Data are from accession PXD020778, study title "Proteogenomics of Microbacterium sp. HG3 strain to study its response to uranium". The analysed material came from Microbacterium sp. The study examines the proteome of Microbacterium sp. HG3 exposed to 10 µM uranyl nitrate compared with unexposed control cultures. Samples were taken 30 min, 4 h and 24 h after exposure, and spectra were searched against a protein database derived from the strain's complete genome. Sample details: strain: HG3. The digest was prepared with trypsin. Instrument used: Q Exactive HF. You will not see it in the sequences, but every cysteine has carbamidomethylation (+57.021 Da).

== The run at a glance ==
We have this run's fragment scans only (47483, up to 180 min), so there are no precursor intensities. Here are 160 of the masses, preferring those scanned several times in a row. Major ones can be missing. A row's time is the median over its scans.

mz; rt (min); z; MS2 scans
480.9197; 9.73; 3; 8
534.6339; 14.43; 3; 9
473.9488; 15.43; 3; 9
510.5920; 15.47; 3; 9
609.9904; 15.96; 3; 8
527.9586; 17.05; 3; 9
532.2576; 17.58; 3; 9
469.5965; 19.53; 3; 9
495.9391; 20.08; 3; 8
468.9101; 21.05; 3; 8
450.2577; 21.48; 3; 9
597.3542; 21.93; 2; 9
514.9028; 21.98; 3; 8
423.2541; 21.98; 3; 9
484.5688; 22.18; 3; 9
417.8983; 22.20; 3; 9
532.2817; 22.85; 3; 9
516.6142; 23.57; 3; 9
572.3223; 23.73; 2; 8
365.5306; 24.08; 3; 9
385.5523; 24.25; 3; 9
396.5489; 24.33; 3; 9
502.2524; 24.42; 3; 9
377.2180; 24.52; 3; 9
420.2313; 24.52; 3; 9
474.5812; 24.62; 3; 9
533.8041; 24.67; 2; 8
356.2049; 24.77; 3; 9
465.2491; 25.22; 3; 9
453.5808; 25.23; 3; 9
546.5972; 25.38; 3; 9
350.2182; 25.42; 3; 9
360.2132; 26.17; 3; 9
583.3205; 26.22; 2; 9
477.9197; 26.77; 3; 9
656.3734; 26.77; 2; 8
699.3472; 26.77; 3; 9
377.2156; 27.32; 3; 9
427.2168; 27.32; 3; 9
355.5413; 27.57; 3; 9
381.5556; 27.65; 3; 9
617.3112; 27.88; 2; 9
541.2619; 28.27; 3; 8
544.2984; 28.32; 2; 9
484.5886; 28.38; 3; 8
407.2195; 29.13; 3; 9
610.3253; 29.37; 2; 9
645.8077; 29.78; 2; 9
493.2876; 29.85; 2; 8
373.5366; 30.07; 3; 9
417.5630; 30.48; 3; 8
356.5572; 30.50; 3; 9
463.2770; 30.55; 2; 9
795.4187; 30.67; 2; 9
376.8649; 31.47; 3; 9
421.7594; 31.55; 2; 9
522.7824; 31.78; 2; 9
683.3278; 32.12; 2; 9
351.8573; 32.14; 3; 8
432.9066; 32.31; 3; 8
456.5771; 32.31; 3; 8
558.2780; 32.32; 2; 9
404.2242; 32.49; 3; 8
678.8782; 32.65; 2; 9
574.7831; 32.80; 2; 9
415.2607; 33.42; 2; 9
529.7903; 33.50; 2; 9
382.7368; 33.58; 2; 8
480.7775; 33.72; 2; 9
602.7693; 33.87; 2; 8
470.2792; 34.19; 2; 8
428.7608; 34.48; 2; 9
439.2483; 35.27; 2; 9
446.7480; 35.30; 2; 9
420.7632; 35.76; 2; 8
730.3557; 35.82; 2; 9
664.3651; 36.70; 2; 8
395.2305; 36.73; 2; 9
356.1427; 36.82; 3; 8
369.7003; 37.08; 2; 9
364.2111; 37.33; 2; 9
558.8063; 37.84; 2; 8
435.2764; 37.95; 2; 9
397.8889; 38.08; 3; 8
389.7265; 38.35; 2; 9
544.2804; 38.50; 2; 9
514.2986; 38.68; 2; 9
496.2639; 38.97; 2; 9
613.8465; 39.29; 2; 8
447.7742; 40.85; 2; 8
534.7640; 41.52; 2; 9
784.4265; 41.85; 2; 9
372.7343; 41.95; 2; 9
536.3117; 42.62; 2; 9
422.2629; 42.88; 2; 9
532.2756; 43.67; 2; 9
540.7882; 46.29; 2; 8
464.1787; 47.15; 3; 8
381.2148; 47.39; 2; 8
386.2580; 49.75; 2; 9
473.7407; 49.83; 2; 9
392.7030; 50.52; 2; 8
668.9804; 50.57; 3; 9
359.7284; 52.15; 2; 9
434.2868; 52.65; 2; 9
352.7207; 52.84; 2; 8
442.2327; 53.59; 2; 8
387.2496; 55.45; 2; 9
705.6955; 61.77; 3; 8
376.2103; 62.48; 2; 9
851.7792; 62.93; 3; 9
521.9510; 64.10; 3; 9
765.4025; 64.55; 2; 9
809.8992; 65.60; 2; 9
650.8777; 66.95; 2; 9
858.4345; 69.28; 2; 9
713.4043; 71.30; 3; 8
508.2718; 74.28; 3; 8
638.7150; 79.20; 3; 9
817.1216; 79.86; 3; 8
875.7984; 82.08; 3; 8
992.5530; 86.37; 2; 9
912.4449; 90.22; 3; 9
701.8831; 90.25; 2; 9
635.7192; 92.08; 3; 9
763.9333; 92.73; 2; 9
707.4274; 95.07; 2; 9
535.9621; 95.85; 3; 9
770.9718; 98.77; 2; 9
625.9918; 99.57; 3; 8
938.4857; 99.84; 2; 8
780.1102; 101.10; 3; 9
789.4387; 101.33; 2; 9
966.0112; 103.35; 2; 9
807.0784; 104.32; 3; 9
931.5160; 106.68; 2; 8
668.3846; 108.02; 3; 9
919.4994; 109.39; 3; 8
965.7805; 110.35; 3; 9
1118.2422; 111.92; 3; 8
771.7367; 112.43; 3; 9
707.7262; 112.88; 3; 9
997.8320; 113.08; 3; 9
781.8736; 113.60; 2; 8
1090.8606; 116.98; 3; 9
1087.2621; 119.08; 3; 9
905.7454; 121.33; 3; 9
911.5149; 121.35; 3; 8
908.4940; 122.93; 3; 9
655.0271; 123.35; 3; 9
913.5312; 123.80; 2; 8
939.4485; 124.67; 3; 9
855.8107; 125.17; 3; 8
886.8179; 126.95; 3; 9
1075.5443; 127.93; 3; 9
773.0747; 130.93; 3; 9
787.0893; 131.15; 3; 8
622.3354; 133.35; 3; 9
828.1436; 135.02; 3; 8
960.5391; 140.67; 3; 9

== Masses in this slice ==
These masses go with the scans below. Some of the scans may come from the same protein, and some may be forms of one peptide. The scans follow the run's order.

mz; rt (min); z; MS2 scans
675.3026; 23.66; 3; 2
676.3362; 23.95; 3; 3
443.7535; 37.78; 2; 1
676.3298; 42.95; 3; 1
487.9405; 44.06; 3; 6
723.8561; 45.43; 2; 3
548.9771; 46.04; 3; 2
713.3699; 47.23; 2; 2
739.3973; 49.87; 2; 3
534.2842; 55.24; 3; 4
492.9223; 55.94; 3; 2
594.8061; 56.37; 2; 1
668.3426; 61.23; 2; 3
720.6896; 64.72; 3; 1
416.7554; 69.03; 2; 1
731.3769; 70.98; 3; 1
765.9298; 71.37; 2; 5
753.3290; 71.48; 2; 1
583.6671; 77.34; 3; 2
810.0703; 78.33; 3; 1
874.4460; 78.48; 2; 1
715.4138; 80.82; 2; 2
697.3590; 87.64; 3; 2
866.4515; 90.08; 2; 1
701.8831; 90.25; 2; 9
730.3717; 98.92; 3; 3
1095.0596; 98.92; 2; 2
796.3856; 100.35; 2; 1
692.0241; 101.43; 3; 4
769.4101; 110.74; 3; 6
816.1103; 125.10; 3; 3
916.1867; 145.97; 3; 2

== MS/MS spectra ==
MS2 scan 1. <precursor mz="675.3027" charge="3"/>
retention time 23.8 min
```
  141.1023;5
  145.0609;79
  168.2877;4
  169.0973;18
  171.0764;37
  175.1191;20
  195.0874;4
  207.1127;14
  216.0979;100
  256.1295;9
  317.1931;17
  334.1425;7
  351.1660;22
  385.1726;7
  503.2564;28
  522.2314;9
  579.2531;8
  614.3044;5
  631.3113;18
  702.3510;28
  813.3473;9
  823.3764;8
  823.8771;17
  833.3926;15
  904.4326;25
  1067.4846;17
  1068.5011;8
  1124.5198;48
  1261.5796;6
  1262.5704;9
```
Proposed sequence: SGAYPASEHGYAMAQGEAAR [very high, 99%]
Identified fragments: 175.1191 y1 +R | 317.1931 y3 +AA | 503.2564 y5 +GE | 631.3113 y6 +Q | 702.3510 y7 +A | 833.3926 y8 +M | 904.4326 y9 +A | 1067.4846 y10 +Y | 1124.5198 y11 +G | 1261.5796 y12 +H | 823.3764 y16(2+) | 145.0609 b2 +SG | 216.0979 b3 +A | 141.1023 int(PA-28) | 169.0973 int(PA) | 195.0874 int(HG) | 256.1295 int(PAS) | 385.1726 int(PASE) | 522.2314 int(PASEH) | 579.2531 int(PASEHG)

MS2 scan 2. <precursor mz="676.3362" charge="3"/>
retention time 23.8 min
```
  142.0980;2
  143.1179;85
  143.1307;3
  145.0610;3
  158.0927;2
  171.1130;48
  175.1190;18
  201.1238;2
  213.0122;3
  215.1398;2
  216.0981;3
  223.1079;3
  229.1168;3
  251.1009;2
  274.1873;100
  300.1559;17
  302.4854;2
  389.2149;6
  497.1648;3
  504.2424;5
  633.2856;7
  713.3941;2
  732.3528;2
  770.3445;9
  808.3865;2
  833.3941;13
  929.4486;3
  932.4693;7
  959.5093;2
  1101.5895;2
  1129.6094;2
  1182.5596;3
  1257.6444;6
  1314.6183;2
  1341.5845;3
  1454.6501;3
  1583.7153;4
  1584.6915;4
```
Proposed sequence: AVELSGRPYGVQHEDDVR [very high, 99%]
Identified fragments: 175.1190 y1 +R | 274.1873 y2 +V | 389.2149 y3 +D | 504.2424 y4 +D | 633.2856 y5 +E | 770.3445 y6 +H | 1314.6183 y11 | 171.1130 b2 +AV | 300.1559 b3 +E | 713.3941 b7 | 1129.6094 b11 | 158.0927 y1-17 | 143.1179 a2 | 145.0610 int(SG) | 201.1238 int(LS) | 229.1168 int(VE) | 497.1648 int(HEDD)

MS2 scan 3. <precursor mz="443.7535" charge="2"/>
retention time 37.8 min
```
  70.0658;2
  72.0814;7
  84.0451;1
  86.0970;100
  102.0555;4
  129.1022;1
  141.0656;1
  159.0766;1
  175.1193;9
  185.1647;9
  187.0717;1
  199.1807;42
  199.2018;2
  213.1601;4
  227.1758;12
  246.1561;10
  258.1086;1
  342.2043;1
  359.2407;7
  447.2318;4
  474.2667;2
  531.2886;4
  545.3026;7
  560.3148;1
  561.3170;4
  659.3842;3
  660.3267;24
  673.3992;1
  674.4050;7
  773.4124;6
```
Proposed sequence: ILDADLAR [very high, 98%]
Identified fragments: 175.1193 y1 +R | 246.1561 y2 +A | 359.2407 y3 +L | 474.2667 y4 +D | 545.3026 y5 +A | 660.3267 y6 +D | 773.4124 y7 +L | 227.1758 b2 +IL | 342.2043 b3 +D | 199.1807 a2 | 159.0766 int(DA-28) | 187.0717 int(DA) | 86.0970 Imm-L/I

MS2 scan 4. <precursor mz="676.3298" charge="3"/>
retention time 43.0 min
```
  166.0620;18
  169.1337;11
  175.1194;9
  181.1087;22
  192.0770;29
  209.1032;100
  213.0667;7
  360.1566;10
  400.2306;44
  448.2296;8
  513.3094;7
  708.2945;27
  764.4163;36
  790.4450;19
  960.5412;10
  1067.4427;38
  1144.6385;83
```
Proposed sequence: YRGDSEPFDPVGGHIPGAR [high, 90%]
Identified fragments: 175.1194 y1 +R | 400.2306 y4 +PGA | 513.3094 y5 +I | 764.4163 y8 +GGH | 960.5412 y10 +PV | 708.2945 b6 | 1067.4427 b9 +PFD | 360.1566 int(PFD) | 448.2296 int(PVGGH)

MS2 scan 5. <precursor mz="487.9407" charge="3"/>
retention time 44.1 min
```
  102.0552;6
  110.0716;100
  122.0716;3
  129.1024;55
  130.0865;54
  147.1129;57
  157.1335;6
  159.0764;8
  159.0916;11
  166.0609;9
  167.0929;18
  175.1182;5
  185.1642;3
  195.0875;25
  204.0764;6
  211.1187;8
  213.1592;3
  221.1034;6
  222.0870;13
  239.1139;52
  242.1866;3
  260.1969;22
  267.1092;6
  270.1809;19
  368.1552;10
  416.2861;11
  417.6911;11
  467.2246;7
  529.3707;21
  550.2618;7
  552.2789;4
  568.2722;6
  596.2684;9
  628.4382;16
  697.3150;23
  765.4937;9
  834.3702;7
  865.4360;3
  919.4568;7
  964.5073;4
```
Proposed sequence: THESLEHVLGVIK [very high, 99%]
Identified fragments: 147.1129 y1 +K | 260.1969 y2 +I | 416.2861 y4 +GV | 529.3707 y5 +L | 628.4382 y6 +V | 765.4937 y7 +H | 239.1139 b2 +TH | 368.1552 b3 +E | 568.2722 b5 +SL | 697.3150 b6 +E | 834.3702 b7 +H | 417.6911 b7(2+) | 467.2246 b8(2+) +V | 552.2789 b10(2+) +LG | 129.1024 y1-18 | 130.0865 y1-17 | 242.1866 y2-18 | 221.1034 b2-18 | 550.2618 b5-18 | 211.1187 a2 | 185.1642 int(VL-28) | 213.1592 int(VL) | 267.1092 int(HE) | 270.1809 int(VLG) | 102.0552 Imm-E | 110.0716 Imm-H

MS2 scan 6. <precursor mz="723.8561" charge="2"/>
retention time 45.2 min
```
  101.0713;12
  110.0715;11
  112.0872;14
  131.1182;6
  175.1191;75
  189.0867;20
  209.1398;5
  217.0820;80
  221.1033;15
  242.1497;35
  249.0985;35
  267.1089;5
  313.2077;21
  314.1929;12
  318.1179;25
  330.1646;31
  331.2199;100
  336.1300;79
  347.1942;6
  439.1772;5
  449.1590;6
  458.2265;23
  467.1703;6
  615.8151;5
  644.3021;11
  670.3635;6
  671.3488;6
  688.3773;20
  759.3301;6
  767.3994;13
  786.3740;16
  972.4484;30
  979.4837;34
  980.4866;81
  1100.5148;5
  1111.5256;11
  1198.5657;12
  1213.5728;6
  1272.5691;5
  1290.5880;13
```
Proposed sequence: SELQWDEIDRR [very high, 99%]
Protein: Transketolase (MLI01_27340, A0A4Y4BAK9, Microbacterium maritypicum)
Identified fragments: 175.1191 y1 +R | 331.2199 y2 +R | 688.3773 y5 +EID | 615.8151 y9(2+) | 217.0820 b2 +SE | 330.1646 b3 +L | 458.2265 b4 +Q | 644.3021 b5 +W | 759.3301 b6 +D | 313.2077 y2-18 | 314.1929 y2-17 | 670.3635 y5-18 | 671.3488 y5-17 | 786.3740 y6-17 | 972.4484 y7-17 | 1100.5148 y8-17 | 189.0867 a2 | 242.1497 int(LQ) | 101.0713 Imm-Q | 112.0872 Imm-R-17

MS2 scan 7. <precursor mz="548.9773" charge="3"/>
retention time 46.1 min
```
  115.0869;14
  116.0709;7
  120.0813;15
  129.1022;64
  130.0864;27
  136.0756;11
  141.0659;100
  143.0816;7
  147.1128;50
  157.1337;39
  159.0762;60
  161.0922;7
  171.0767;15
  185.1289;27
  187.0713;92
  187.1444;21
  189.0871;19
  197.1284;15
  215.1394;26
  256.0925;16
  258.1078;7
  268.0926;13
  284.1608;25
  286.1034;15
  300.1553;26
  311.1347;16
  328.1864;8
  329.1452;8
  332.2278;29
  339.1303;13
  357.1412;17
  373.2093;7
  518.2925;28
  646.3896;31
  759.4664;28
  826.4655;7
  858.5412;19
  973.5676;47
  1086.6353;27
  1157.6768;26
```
Proposed sequence: ADSTLALDVLKADGKK [very high, 99%]
Protein: Large ribosomal subunit protein uL4 (rplD, A0A4Y4B138, Microbacterium maritypicum)
Identified fragments: 147.1128 y1 +K | 332.2278 y3 +GK | 518.2925 y5 +AD | 646.3896 y6 +K | 759.4664 y7 +L | 858.5412 y8 +V | 973.5676 y9 +D | 1086.6353 y10 +L | 1157.6768 y11 +A | 187.0713 b2 +AD | 129.1022 y1-18 | 130.0864 y1-17 | 256.0925 b3-18 | 357.1412 b4-18 | 159.0762 a2 | 157.1337 int(LA-28) | 161.0922 int(ST-28) | 171.0767 int(ST-18) | 185.1289 int(LA) | 187.1444 int(TL-28) | 189.0871 int(ST) | 197.1284 int(TL-18) | 215.1394 int(TL) | 300.1553 int(ALD) | 328.1864 int(LDV) | 373.2093 int(STLA)

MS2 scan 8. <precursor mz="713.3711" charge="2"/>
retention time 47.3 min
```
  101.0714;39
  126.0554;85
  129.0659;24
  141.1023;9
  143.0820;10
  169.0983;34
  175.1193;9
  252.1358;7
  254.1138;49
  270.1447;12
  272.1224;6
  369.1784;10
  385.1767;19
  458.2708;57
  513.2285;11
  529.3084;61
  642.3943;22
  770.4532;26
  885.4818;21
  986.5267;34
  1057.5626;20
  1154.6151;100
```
Proposed sequence: [Acetyl]-TQPATDQIAPVSR [very high, 99%]
Protein: RDD domain-containing protein (MLI01_16180, A0A4Y4BA51, Microbacterium maritypicum)
Identified fragments: 175.1193 y1 +R | 458.2708 y4 +PVS | 529.3084 y5 +A | 642.3943 y6 +I | 770.4532 y7 +Q | 885.4818 y8 +D | 986.5267 y9 +T | 1057.5626 y10 +A | 1154.6151 y11 +P | 272.1224 b2 +[Acetyl]-TQ | 369.1784 b3 +P | 254.1138 b2-18 | 141.1023 int(PA-28) | 169.0983 int(PA) | 252.1358 int(PAT-18) | 270.1447 int(PAT) | 513.2285 int(PATDQ) | 101.0714 Imm-Q

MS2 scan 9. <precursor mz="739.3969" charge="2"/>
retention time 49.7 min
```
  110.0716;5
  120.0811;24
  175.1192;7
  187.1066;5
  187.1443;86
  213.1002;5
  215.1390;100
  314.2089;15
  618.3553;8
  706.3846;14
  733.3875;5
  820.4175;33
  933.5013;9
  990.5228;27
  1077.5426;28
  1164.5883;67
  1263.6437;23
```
Proposed sequence: TLVSSGLSDTAAVTR [very high, 99%]
Identified fragments: 175.1192 y1 +R | 618.3553 y6 | 733.3875 y7 +D | 820.4175 y8 +S | 933.5013 y9 +L | 990.5228 y10 +G | 1164.5883 y12 +SS | 1263.6437 y13 +V | 215.1390 b2 +TL | 314.2089 b3 +V | 187.1443 a2 | 187.1066 int(VS)

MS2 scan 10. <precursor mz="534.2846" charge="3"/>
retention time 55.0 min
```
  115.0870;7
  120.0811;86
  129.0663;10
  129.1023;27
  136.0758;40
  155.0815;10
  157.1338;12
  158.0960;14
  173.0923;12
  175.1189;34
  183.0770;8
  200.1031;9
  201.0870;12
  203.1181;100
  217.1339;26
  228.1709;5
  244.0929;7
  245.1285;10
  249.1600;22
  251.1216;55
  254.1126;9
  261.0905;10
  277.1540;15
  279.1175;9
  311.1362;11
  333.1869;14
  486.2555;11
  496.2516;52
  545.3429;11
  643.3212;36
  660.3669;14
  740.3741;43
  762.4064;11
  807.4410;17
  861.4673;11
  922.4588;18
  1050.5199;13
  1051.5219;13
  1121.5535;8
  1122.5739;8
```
Proposed sequence: LYVKEEVPFYTGR [very high, 99%]
Identified fragments: 175.1189 y1 +R | 333.1869 y3 +TG | 496.2516 y4 +Y | 643.3212 y5 +F | 740.3741 y6 +P | 277.1540 b2 +LY | 762.4064 b6 | 861.4673 b7 +V | 249.1600 a2 | 217.1339 int(PF-28) | 228.1709 int(VK) | 245.1285 int(PF) | 311.1362 int(FY) | 486.2555 int(VKEE) | 120.0811 Imm-F | 136.0758 Imm-Y
Likely also present: FMEAAGADFDELKR/3 at m/z 533.92, with 279.1175 b2 | 545.3429 y4 | 660.3669 y5 | 807.4410 y6 | 922.4588 y7 | 1050.5199 y9 | 1121.5535 y10

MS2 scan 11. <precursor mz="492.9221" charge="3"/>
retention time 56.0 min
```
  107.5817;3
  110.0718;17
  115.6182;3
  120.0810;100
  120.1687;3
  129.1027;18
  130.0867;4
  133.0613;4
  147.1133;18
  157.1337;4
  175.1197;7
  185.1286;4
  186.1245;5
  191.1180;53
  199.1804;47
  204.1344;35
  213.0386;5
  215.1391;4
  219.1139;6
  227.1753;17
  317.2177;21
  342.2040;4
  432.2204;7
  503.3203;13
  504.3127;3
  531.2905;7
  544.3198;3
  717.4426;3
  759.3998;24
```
Proposed sequence: AFGTHDMTLSVIGK [high, 90%]
Identified fragments: 147.1133 y1 +K | 204.1344 y2 +G | 317.2177 y3 +I | 503.3203 y5 +SV | 717.4426 y7 +TL | 219.1139 b2 +AF | 129.1027 y1-18 | 130.0867 y1-17 | 186.1245 y2-18 | 191.1180 a2 | 215.1391 int(TL) | 110.0718 Imm-H | 120.0810 Imm-F

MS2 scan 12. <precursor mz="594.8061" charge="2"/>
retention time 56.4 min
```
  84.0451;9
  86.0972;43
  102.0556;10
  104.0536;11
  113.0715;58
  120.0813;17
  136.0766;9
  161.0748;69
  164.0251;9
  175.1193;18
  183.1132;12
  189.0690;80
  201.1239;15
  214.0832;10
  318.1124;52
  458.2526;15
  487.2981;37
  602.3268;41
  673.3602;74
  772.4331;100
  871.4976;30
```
Proposed sequence: GMEVVADAAGLR [very high, 99%]
Protein: biotin carboxylase (F6W70_08055, A0AAD3X595, Microbacterium maritypicum)
Identified fragments: 175.1193 y1 +R | 487.2981 y5 | 602.3268 y6 +D | 673.3602 y7 +A | 772.4331 y8 +V | 871.4976 y9 +V | 189.0690 b2 +GM | 318.1124 b3 +E | 161.0748 a2 | 84.0451 Imm-E-18 | 86.0972 Imm-L/I | 102.0556 Imm-E | 104.0536 Imm-M

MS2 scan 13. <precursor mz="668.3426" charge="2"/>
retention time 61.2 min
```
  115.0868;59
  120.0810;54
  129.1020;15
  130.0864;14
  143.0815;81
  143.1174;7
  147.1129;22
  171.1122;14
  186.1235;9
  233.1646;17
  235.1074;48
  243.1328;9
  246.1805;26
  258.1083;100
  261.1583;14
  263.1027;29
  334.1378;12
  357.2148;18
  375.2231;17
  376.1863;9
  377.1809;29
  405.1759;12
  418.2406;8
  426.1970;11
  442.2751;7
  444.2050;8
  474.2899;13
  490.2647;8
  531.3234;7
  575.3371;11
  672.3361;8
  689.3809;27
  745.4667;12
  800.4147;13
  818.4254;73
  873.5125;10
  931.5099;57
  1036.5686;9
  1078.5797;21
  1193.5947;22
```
Proposed sequence: AADFLENTVEVK [very high, 99%]
Identified fragments: 147.1129 y1 +K | 246.1805 y2 +V | 375.2231 y3 +E | 474.2899 y4 +V | 575.3371 y5 +T | 689.3809 y6 +N | 818.4254 y7 +E | 931.5099 y8 +L | 1078.5797 y9 +F | 1193.5947 y10 +D | 143.0815 b2 +AA | 258.1083 b3 +D | 405.1759 b4 +F | 129.1020 y1-18 | 130.0864 y1-17 | 357.2148 y3-18 | 800.4147 y7-18 | 115.0868 a2 | 377.1809 a4 | 233.1646 int(FL-28) | 235.1074 int(DF-28) | 243.1328 int(LE) | 261.1583 int(FL) | 263.1027 int(DF) | 334.1378 int(ADF) | 376.1863 int(DFL) | 444.2050 int(ENTV) | 120.0810 Imm-F

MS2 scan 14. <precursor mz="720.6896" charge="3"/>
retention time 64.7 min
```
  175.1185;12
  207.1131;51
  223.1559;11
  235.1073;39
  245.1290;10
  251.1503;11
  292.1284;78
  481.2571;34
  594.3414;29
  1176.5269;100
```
Proposed sequence: SFGVPFVHIPSGDKAAMEDR [low, 60%]; else something unlisted [low, 40%]
Identified fragments: 175.1185 y1 +R | 1176.5269 y11 | 235.1073 b2 +SF | 292.1284 b3 +G | 207.1131 a2 | 223.1559 int(HI-28) | 245.1290 int(PF) | 251.1503 int(HI) | 481.2571 int(PFVH) | 594.3414 int(PFVHI)

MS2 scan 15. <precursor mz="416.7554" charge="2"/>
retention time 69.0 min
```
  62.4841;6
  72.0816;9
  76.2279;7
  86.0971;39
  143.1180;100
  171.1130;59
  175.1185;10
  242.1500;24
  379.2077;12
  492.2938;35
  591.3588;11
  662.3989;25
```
Proposed sequence: GLAVLFGR [high, 85%]; else something unlisted [very low, 15%]
Protein: Thiamine-monophosphate kinase (thiL, A0AAJ5SFX4, Microbacterium maritypicum)
Identified fragments: 175.1185 y1 +R | 379.2077 y3 +FG | 492.2938 y4 +L | 591.3588 y5 +V | 662.3989 y6 +A | 171.1130 b2 +GL | 242.1500 b3 +A | 143.1180 a2 | 72.0816 Imm-V | 86.0971 Imm-L/I

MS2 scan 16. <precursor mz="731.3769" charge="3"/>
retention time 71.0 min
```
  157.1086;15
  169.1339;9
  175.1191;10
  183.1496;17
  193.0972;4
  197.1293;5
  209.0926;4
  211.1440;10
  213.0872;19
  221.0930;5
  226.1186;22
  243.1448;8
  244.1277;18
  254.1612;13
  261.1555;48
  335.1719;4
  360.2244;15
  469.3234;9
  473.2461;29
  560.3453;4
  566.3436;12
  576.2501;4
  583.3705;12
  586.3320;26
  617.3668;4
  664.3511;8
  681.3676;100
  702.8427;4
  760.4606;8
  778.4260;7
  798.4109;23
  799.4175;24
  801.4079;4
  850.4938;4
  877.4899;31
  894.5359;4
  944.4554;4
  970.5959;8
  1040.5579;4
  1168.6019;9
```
Proposed sequence: no peptide assigned

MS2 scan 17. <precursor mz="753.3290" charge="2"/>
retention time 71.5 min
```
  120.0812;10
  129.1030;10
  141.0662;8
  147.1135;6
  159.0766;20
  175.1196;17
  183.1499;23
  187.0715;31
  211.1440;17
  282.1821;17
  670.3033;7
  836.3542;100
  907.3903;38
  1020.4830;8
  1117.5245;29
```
Proposed sequence: GESDPLAPMSWCR [very high, 99%]
Protein: Dihydrolipoamide acetyltransferase (MLI01_00900, A0A4Y4B067, Microbacterium maritypicum)
Identified fragments: 175.1196 y1 +R | 836.3542 y6 | 907.3903 y7 +A | 1020.4830 y8 +L | 1117.5245 y9 +P | 187.0715 b2 +GE | 670.3033 b7 | 159.0766 a2 | 183.1499 int(PL-28) | 211.1440 int(PL) | 282.1821 int(PLA)

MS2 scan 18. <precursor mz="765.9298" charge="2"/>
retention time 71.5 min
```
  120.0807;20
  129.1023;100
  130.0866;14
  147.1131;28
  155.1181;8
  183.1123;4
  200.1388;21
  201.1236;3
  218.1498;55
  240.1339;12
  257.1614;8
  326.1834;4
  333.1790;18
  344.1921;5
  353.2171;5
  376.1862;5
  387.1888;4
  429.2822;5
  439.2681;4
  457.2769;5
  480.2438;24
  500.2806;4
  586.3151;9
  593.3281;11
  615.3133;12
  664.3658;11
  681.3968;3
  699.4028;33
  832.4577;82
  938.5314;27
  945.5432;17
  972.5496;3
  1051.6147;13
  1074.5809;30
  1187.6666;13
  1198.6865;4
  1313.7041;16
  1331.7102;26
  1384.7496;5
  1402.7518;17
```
Proposed sequence: KAGSIELPAALFDAK [very high, 99%]
Protein: Large ribosomal subunit protein uL4 (rplD, A0A4Y4B138, Microbacterium maritypicum)
Identified fragments: 147.1131 y1 +K | 218.1498 y2 +A | 333.1790 y3 +D | 480.2438 y4 +F | 593.3281 y5 +L | 664.3658 y6 +A | 832.4577 y8 +PA | 945.5432 y9 +L | 1074.5809 y10 +E | 1187.6666 y11 +I | 1331.7102 y13 +GS | 1402.7518 y14 +A | 200.1388 b2 +KA | 257.1614 b3 +G | 344.1921 b4 +S | 457.2769 b5 +I | 586.3151 b6 +E | 699.4028 b7 +L | 938.5314 b10 +PAA | 1051.6147 b11 +L | 1198.6865 b12 +F | 1313.7041 b13 +D | 1384.7496 b14 +A | 129.1023 y1-18 | 130.0866 y1-17 | 201.1236 y2-17 | 183.1123 b2-17 | 240.1339 b3-17 | 326.1834 b4-18 | 439.2681 b5-18 | 681.3968 b7-18 | 429.2822 a5 | 353.2171 int(LPAA) | 376.1862 int(LFD) | 387.1888 int(GSIE) | 615.3133 int(PAALFD) | 120.0807 Imm-F

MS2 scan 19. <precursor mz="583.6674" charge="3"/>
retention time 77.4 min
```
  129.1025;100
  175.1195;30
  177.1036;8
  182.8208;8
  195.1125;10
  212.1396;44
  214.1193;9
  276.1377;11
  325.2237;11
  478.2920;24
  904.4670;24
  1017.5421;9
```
Proposed sequence: KM[Oxidation]IAAALLGALSDRFR [high, 90%]
Protein: Large ribosomal subunit protein uL4 (rplD, A0A4Y4B138, Microbacterium maritypicum)
Identified fragments: 175.1195 y1 +R | 478.2920 y3 +RF | 276.1377 b2 +KM[Oxidation] | 195.1125 b3(2+) +I | 904.4670 y8-17 | 1017.5421 y9-17 | 212.1396 b2-64 | 325.2237 b3-64 | 214.1193 int(AAA)

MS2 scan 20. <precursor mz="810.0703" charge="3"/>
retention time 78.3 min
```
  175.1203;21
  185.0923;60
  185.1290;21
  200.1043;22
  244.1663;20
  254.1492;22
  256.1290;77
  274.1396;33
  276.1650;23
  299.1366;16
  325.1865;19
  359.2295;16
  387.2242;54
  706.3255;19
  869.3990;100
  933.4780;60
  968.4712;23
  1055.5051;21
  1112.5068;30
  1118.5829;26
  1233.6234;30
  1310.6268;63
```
Proposed sequence: unknown
Part of the spectrum fits: TTALVFVSPSNPTGSVYTAEETR/3 at m/z 809.74, with 175.1203 y1 | 274.1396 b3 | 276.1650 y2 | 387.2242 b4 | 869.3990 y7 | 968.4712 y8 | 1055.5051 y9 | 1310.6268 y12

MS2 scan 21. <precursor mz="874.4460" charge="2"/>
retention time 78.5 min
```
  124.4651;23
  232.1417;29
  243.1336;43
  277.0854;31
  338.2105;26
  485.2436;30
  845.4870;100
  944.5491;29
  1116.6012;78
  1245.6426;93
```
Proposed sequence: ELLM[Oxidation]EGDVASAATVLGR [high, 90%]
Identified fragments: 232.1417 y2 +GR | 845.4870 y9 | 944.5491 y10 +V | 1116.6012 y12 +GD | 1245.6426 y13 +E | 243.1336 b2 +EL | 338.2105 b3-18 | 485.2436 b4-18 | 277.0854 int(M[Oxidation]E)

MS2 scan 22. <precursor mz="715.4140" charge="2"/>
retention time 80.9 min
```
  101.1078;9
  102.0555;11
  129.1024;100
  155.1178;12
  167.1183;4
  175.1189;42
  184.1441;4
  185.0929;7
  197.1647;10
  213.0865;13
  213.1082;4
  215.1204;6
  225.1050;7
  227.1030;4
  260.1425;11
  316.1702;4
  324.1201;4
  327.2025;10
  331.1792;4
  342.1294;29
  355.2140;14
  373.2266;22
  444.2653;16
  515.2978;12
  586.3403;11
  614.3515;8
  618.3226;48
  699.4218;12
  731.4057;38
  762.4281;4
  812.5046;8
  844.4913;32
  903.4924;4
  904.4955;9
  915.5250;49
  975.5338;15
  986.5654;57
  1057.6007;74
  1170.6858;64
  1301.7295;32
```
Proposed sequence: KMIAAALLGALSDR [very high, 99%]
Protein: Large ribosomal subunit protein uL4 (rplD, A0A4Y4B138, Microbacterium maritypicum)
Identified fragments: 175.1189 y1 +R | 618.3226 y6 | 731.4057 y7 +L | 844.4913 y8 +L | 915.5250 y9 +A | 986.5654 y10 +A | 1057.6007 y11 +A | 1170.6858 y12 +I | 1301.7295 y13 +M | 260.1425 b2 +KM | 373.2266 b3 +I | 444.2653 b4 +A | 515.2978 b5 +A | 586.3403 b6 +A | 699.4218 b7 +L | 812.5046 b8 +L | 355.2140 b3-18 | 101.1078 a1 | 316.1702 int(MIA) | 327.2025 int(IAAA)

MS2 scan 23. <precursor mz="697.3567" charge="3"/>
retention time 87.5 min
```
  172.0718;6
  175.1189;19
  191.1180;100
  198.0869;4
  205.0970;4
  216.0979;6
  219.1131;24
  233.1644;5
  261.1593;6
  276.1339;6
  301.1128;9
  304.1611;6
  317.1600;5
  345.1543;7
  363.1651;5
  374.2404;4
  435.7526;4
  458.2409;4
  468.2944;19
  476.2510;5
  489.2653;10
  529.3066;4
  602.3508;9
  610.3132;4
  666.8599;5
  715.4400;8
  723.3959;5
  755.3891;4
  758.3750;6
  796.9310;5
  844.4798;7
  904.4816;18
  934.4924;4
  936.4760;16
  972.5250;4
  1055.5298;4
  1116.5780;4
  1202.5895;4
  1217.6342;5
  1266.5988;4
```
Proposed sequence: AFGGTFLIFSDYM[Oxidation]RPPVR [high, 90%]
Protein: Transketolase (MLI01_27340, A0A4Y4BAK9, Microbacterium maritypicum)
Identified fragments: 175.1189 y1 +R | 468.2944 y4 +PPV | 934.4924 y7 +YM[Oxidation]R | 936.4760 y16(2+) | 219.1131 b2 +AF | 276.1339 b3 +G | 1266.5988 y10-17 | 904.4816 y16-64(2+) | 191.1180 a2 | 198.0869 int(GGT-18) | 205.0970 int(FG) | 216.0979 int(GGT) | 233.1644 int(FL-28) | 261.1593 int(FL) | 363.1651 int(FGGT)
Likely also present: NGEVDMVETGSQELIDQVK/3 at m/z 697.67, with 172.0718 b2 | 301.1128 b3 | 374.2404 y3 | 489.2653 y4 | 602.3508 y5 | 844.4798 y7 | 1217.6342 y11

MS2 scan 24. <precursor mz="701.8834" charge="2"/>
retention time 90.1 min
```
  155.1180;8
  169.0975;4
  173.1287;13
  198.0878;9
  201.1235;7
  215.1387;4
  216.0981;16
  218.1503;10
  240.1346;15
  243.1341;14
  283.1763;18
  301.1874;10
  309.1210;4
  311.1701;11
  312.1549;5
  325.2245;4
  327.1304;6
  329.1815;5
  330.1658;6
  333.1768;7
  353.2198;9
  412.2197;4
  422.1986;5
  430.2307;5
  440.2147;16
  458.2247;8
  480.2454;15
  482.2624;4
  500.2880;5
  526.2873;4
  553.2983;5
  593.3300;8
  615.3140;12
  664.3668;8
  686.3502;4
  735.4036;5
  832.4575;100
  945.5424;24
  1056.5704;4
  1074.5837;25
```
Compared with scan 18, the neutral mass is about 128.09 Da lighter. Shared peaks include that scan's y2, y3, y4, y5, y6, y8, y9 and y10. Shifted by that mass: that scan's b4 to 216.0981 (b3 here), b5 to 329.1815 (b4 here), b6 to 458.2247 (b5 here).
Proposed sequence: AGSIELPAALFDAK [very high, 99%]
Protein: Large ribosomal subunit protein uL4 (rplD, A0A4Y4B138, Microbacterium maritypicum)
Identified fragments: 218.1503 y2 +AK | 333.1768 y3 +D | 480.2454 y4 +F | 593.3300 y5 +L | 664.3668 y6 +A | 735.4036 y7 +A | 832.4575 y8 +P | 945.5424 y9 +L | 1074.5837 y10 +E | 216.0981 b3 +AGS | 329.1815 b4 +I | 458.2247 b5 +E | 201.1235 y2-17 | 1056.5704 y10-18 | 198.0878 b3-18 | 311.1701 b4-18 | 440.2147 b5-18 | 553.2983 b6-18 | 301.1874 a4 | 430.2307 a5 | 169.0975 int(PA) | 215.1387 int(IE-28) | 240.1346 int(PAA) | 243.1341 int(IE) | 312.1549 int(SIE-18) | 330.1658 int(SIE) | 353.2198 int(LPAA) | 500.2880 int(PAALF) | 615.3140 int(PAALFD)

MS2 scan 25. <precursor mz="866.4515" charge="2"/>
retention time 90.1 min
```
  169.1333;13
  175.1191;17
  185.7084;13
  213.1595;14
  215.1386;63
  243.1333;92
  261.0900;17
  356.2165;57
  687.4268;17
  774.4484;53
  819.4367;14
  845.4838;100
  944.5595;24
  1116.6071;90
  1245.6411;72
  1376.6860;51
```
Against scan 21, this peptide measures about 15.99 Da lighter. Shared peaks include that scan's b2, y9, y10, y12 and y13.
Proposed sequence: ELLMEGDVASAATVLGR [very high, 99%]
Identified fragments: 175.1191 y1 +R | 687.4268 y7 | 774.4484 y8 +S | 845.4838 y9 +A | 944.5595 y10 +V | 1116.6071 y12 +GD | 1245.6411 y13 +E | 1376.6860 y14 +M | 243.1333 b2 +EL | 356.2165 b3 +L | 215.1386 a2 | 213.1595 int(VL) | 261.0900 int(ME)

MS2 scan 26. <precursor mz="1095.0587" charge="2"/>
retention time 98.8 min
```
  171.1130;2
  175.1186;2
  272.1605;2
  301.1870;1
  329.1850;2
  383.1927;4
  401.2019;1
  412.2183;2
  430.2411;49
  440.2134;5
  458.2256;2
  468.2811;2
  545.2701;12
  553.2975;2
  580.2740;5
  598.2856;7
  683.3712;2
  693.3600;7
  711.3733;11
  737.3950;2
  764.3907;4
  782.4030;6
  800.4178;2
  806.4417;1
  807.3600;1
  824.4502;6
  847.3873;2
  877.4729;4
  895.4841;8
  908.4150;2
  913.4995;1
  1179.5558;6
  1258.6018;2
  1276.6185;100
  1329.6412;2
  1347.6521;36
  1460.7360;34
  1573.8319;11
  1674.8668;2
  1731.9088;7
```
Proposed sequence: GTGLEGTILAPGTLTFDDPTGR [very high, 98%]
Identified fragments: 175.1186 y1 +R | 430.2411 y4 +PTG | 545.2701 y5 +D | 807.3600 y7 +FD | 908.4150 y8 +T | 1179.5558 y11 +GTL | 1276.6185 y12 +P | 1347.6521 y13 +A | 1460.7360 y14 +L | 1573.8319 y15 +I | 1674.8668 y16 +T | 1731.9088 y17 +G | 329.1850 b4 | 458.2256 b5 +E | 913.4995 b10 | 1258.6018 y12-18 | 1329.6412 y13-18 | 440.2134 b5-18 | 598.2856 b7-18 | 711.3733 b8-18 | 824.4502 b9-18 | 895.4841 b10-18 | 301.1870 a4 | 171.1130 int(GL) | 272.1605 int(TGL) | 401.2019 int(TGLE)

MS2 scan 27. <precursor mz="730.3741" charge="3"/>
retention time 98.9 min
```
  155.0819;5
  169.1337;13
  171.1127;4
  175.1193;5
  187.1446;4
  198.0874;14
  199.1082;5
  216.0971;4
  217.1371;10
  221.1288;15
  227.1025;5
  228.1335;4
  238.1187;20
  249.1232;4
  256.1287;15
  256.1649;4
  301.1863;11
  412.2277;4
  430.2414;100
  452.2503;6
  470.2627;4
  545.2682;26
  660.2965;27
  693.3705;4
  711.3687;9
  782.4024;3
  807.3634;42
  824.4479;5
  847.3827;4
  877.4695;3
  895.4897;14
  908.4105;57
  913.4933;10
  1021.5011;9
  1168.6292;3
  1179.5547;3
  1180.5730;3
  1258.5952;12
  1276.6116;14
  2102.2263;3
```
Same neutral mass as scan 26, in a different charge state and at about the same time. Recurring here: that scan's b10, y1, y4, y5, y7, y8, y11 and y12.
Proposed sequence: GTGLEGTILAPGTLTFDDPTGR [high, 90%]
Identified fragments: 175.1193 y1 +R | 430.2414 y4 +PTG | 545.2682 y5 +D | 660.2965 y6 +D | 807.3634 y7 +F | 908.4105 y8 +T | 1021.5011 y9 +L | 1179.5547 y11 +GT | 1276.6116 y12 +P | 216.0971 b3 +GTG | 913.4933 b10 | 1168.6292 b13 +PGT | 412.2277 y4-18 | 1258.5952 y12-18 | 198.0874 b3-18 | 711.3687 b8-18 | 824.4479 b9-18 | 895.4897 b10-18 | 155.0819 int(PG) | 171.1127 int(GL) | 199.1082 int(PT) | 221.1288 int(TF-28) | 238.1187 int(PGT-18) | 249.1232 int(TF) | 256.1287 int(PGT) | 470.2627 int(PGTLT)

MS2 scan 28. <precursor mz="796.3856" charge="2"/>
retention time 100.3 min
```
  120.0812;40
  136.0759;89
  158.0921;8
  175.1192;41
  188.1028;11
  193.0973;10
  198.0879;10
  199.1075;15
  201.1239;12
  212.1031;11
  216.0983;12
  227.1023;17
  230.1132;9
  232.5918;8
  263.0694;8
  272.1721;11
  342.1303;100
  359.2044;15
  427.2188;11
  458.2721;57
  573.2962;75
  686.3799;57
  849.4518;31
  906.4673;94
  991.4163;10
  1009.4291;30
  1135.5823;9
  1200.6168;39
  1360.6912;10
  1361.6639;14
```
Proposed sequence: no reliable match

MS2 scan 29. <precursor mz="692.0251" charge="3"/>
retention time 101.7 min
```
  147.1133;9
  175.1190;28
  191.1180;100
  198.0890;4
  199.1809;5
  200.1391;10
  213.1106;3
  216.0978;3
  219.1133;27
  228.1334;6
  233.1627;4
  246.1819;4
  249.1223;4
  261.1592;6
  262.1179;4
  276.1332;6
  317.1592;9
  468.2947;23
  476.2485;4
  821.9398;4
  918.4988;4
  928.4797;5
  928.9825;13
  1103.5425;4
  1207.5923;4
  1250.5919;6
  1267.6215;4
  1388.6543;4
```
Relative to scan 23, this peptide measures about 15.99 Da lighter. The peaks in common include that scan's b2, b3, y1 and y4. Moved by the same mass, divided by the ion's charge: scan 23's y7 to 918.4988, y16(2+) to 928.4797.
Proposed sequence: AFGGTFLIFSDYMRPPVR [high, 90%]
Protein: Transketolase (MLI01_27340, A0A4Y4BAK9, Microbacterium maritypicum)
Identified fragments: 175.1190 y1 +R | 468.2947 y4 +PPV | 918.4988 y7 +YMR | 1267.6215 y10 +FSD | 928.4797 y16(2+) | 219.1133 b2 +AF | 276.1332 b3 +G | 1103.5425 y9-17 | 1250.5919 y10-17 | 191.1180 a2 | 198.0890 int(GGT-18) | 216.0978 int(GGT) | 233.1627 int(FL-28) | 249.1223 int(TF) | 261.1592 int(FL) | 262.1179 int(FGG)

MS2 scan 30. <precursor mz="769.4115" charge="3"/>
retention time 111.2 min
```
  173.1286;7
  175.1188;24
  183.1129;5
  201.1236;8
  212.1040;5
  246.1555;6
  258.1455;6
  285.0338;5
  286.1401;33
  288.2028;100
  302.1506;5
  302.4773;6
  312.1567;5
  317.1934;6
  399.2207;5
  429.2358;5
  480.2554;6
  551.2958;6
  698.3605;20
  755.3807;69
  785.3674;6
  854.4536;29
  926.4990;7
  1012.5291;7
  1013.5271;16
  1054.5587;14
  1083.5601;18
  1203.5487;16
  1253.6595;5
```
Proposed sequence: GVEITTGPLGQGLASAVGFAYAAR [very high, 99%]
Protein: Transketolase (MLI01_27340, A0A4Y4BAK9, Microbacterium maritypicum)
Identified fragments: 175.1188 y1 +R | 246.1555 y2 +A | 317.1934 y3 +A | 480.2554 y4 +Y | 551.2958 y5 +A | 698.3605 y6 +F | 854.4536 y8 +VG | 1012.5291 y10 +SA | 1083.5601 y11 +A | 1253.6595 y13 +GL | 286.1401 b3 +GVE | 399.2207 b4 +I | 755.3807 b8 | 258.1455 a3

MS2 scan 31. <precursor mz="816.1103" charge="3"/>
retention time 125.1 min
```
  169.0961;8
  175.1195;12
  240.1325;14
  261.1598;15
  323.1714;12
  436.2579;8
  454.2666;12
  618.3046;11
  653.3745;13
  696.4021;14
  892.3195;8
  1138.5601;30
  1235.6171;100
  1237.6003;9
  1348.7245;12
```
Proposed sequence: AAEPAATLIFLLPPSWDELVHR [low, 60%]; else something unlisted [low, 40%]
Identified fragments: 175.1195 y1 +R | 653.3745 y5 | 1138.5601 y9 | 1235.6171 y10 +P | 618.3046 y10(2+) | 1348.7245 y11 +L | 169.0961 int(PA) | 240.1325 int(PAA) | 261.1598 int(IF) | 454.2666 int(PAATL)

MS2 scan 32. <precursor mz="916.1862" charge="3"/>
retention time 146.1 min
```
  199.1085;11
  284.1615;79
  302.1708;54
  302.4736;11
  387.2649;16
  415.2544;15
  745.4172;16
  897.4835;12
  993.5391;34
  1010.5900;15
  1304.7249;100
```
Proposed sequence: TSLIPVATQVAFTIPTIFTGAVLTER [low, 60%]; else something unlisted [low, 40%]
Identified fragments: 745.4172 y7 | 993.5391 y9 +FT | 1304.7249 y12 +PTI | 302.1708 b3 +TSL | 415.2544 b4 +I | 1010.5900 b10 | 284.1615 b3-18 | 199.1085 int(PT)

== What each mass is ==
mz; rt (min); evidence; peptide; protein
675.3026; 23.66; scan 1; SGAYPASEHGYAMAQGEAAR; -
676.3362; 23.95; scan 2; AVELSGRPYGVQHEDDVR; -
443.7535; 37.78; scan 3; ILDADLAR; -
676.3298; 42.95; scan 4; YRGDSEPFDPVGGHIPGAR; -
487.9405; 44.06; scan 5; THESLEHVLGVIK; -
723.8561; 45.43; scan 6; SELQWDEIDRR; Transketolase (A0A4Y4BAK9)
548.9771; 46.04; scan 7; ADSTLALDVLKADGKK; rplD
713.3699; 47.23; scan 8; [Acetyl]-TQPATDQIAPVSR; RDD domain-containing protein (A0A4Y4BA51)
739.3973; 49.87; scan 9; TLVSSGLSDTAAVTR; -
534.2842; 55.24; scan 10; LYVKEEVPFYTGR; -
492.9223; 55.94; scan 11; AFGTHDMTLSVIGK; -
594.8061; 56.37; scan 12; GMEVVADAAGLR; biotin carboxylase (A0AAD3X595)
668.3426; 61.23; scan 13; AADFLENTVEVK; -
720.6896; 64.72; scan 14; SFGVPFVHIPSGDKAAMEDR (uncertain); -
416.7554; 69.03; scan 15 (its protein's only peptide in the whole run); GLAVLFGR; thiL (rests on one peptide)
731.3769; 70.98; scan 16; unassigned; -
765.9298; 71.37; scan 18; KAGSIELPAALFDAK; rplD
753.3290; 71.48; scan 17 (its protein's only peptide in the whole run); GESDPLAPMSWCR; Dihydrolipoamide acetyltransferase (A0A4Y4B067) (rests on one peptide)
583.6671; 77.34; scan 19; KM[Oxidation]IAAALLGALSDRFR; rplD
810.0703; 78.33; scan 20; unassigned; -
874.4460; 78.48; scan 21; ELLM[Oxidation]EGDVASAATVLGR; -
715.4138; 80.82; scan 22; KMIAAALLGALSDR; rplD
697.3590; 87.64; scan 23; AFGGTFLIFSDYM[Oxidation]RPPVR; Transketolase (A0A4Y4BAK9)
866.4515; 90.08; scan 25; ELLMEGDVASAATVLGR; -
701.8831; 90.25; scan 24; AGSIELPAALFDAK; rplD
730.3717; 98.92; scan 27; GTGLEGTILAPGTLTFDDPTGR; -
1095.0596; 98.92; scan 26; GTGLEGTILAPGTLTFDDPTGR; -
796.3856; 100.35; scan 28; unassigned; -
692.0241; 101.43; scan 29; AFGGTFLIFSDYMRPPVR; Transketolase (A0A4Y4BAK9)
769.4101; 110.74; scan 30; GVEITTGPLGQGLASAVGFAYAAR; Transketolase (A0A4Y4BAK9)
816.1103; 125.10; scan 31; AAEPAATLIFLLPPSWDELVHR (uncertain); -
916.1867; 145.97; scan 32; TSLIPVATQVAFTIPTIFTGAVLTER (uncertain); -

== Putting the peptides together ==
- Scans 6, 23, 29 and 30: 3 peptides of Transketolase (MLI01_27340, A0A4Y4BAK9, Microbacterium maritypicum). These scans cover residues 4-14, 116-139 and 453-470 of its 705 residues.
- Scans 7, 18, 19, 22 and 24: 5 peptides of Large ribosomal subunit protein uL4 (rplD, A0A4Y4B138, Microbacterium maritypicum). These scans cover residues 2-31 and 108-123 of its 220 residues.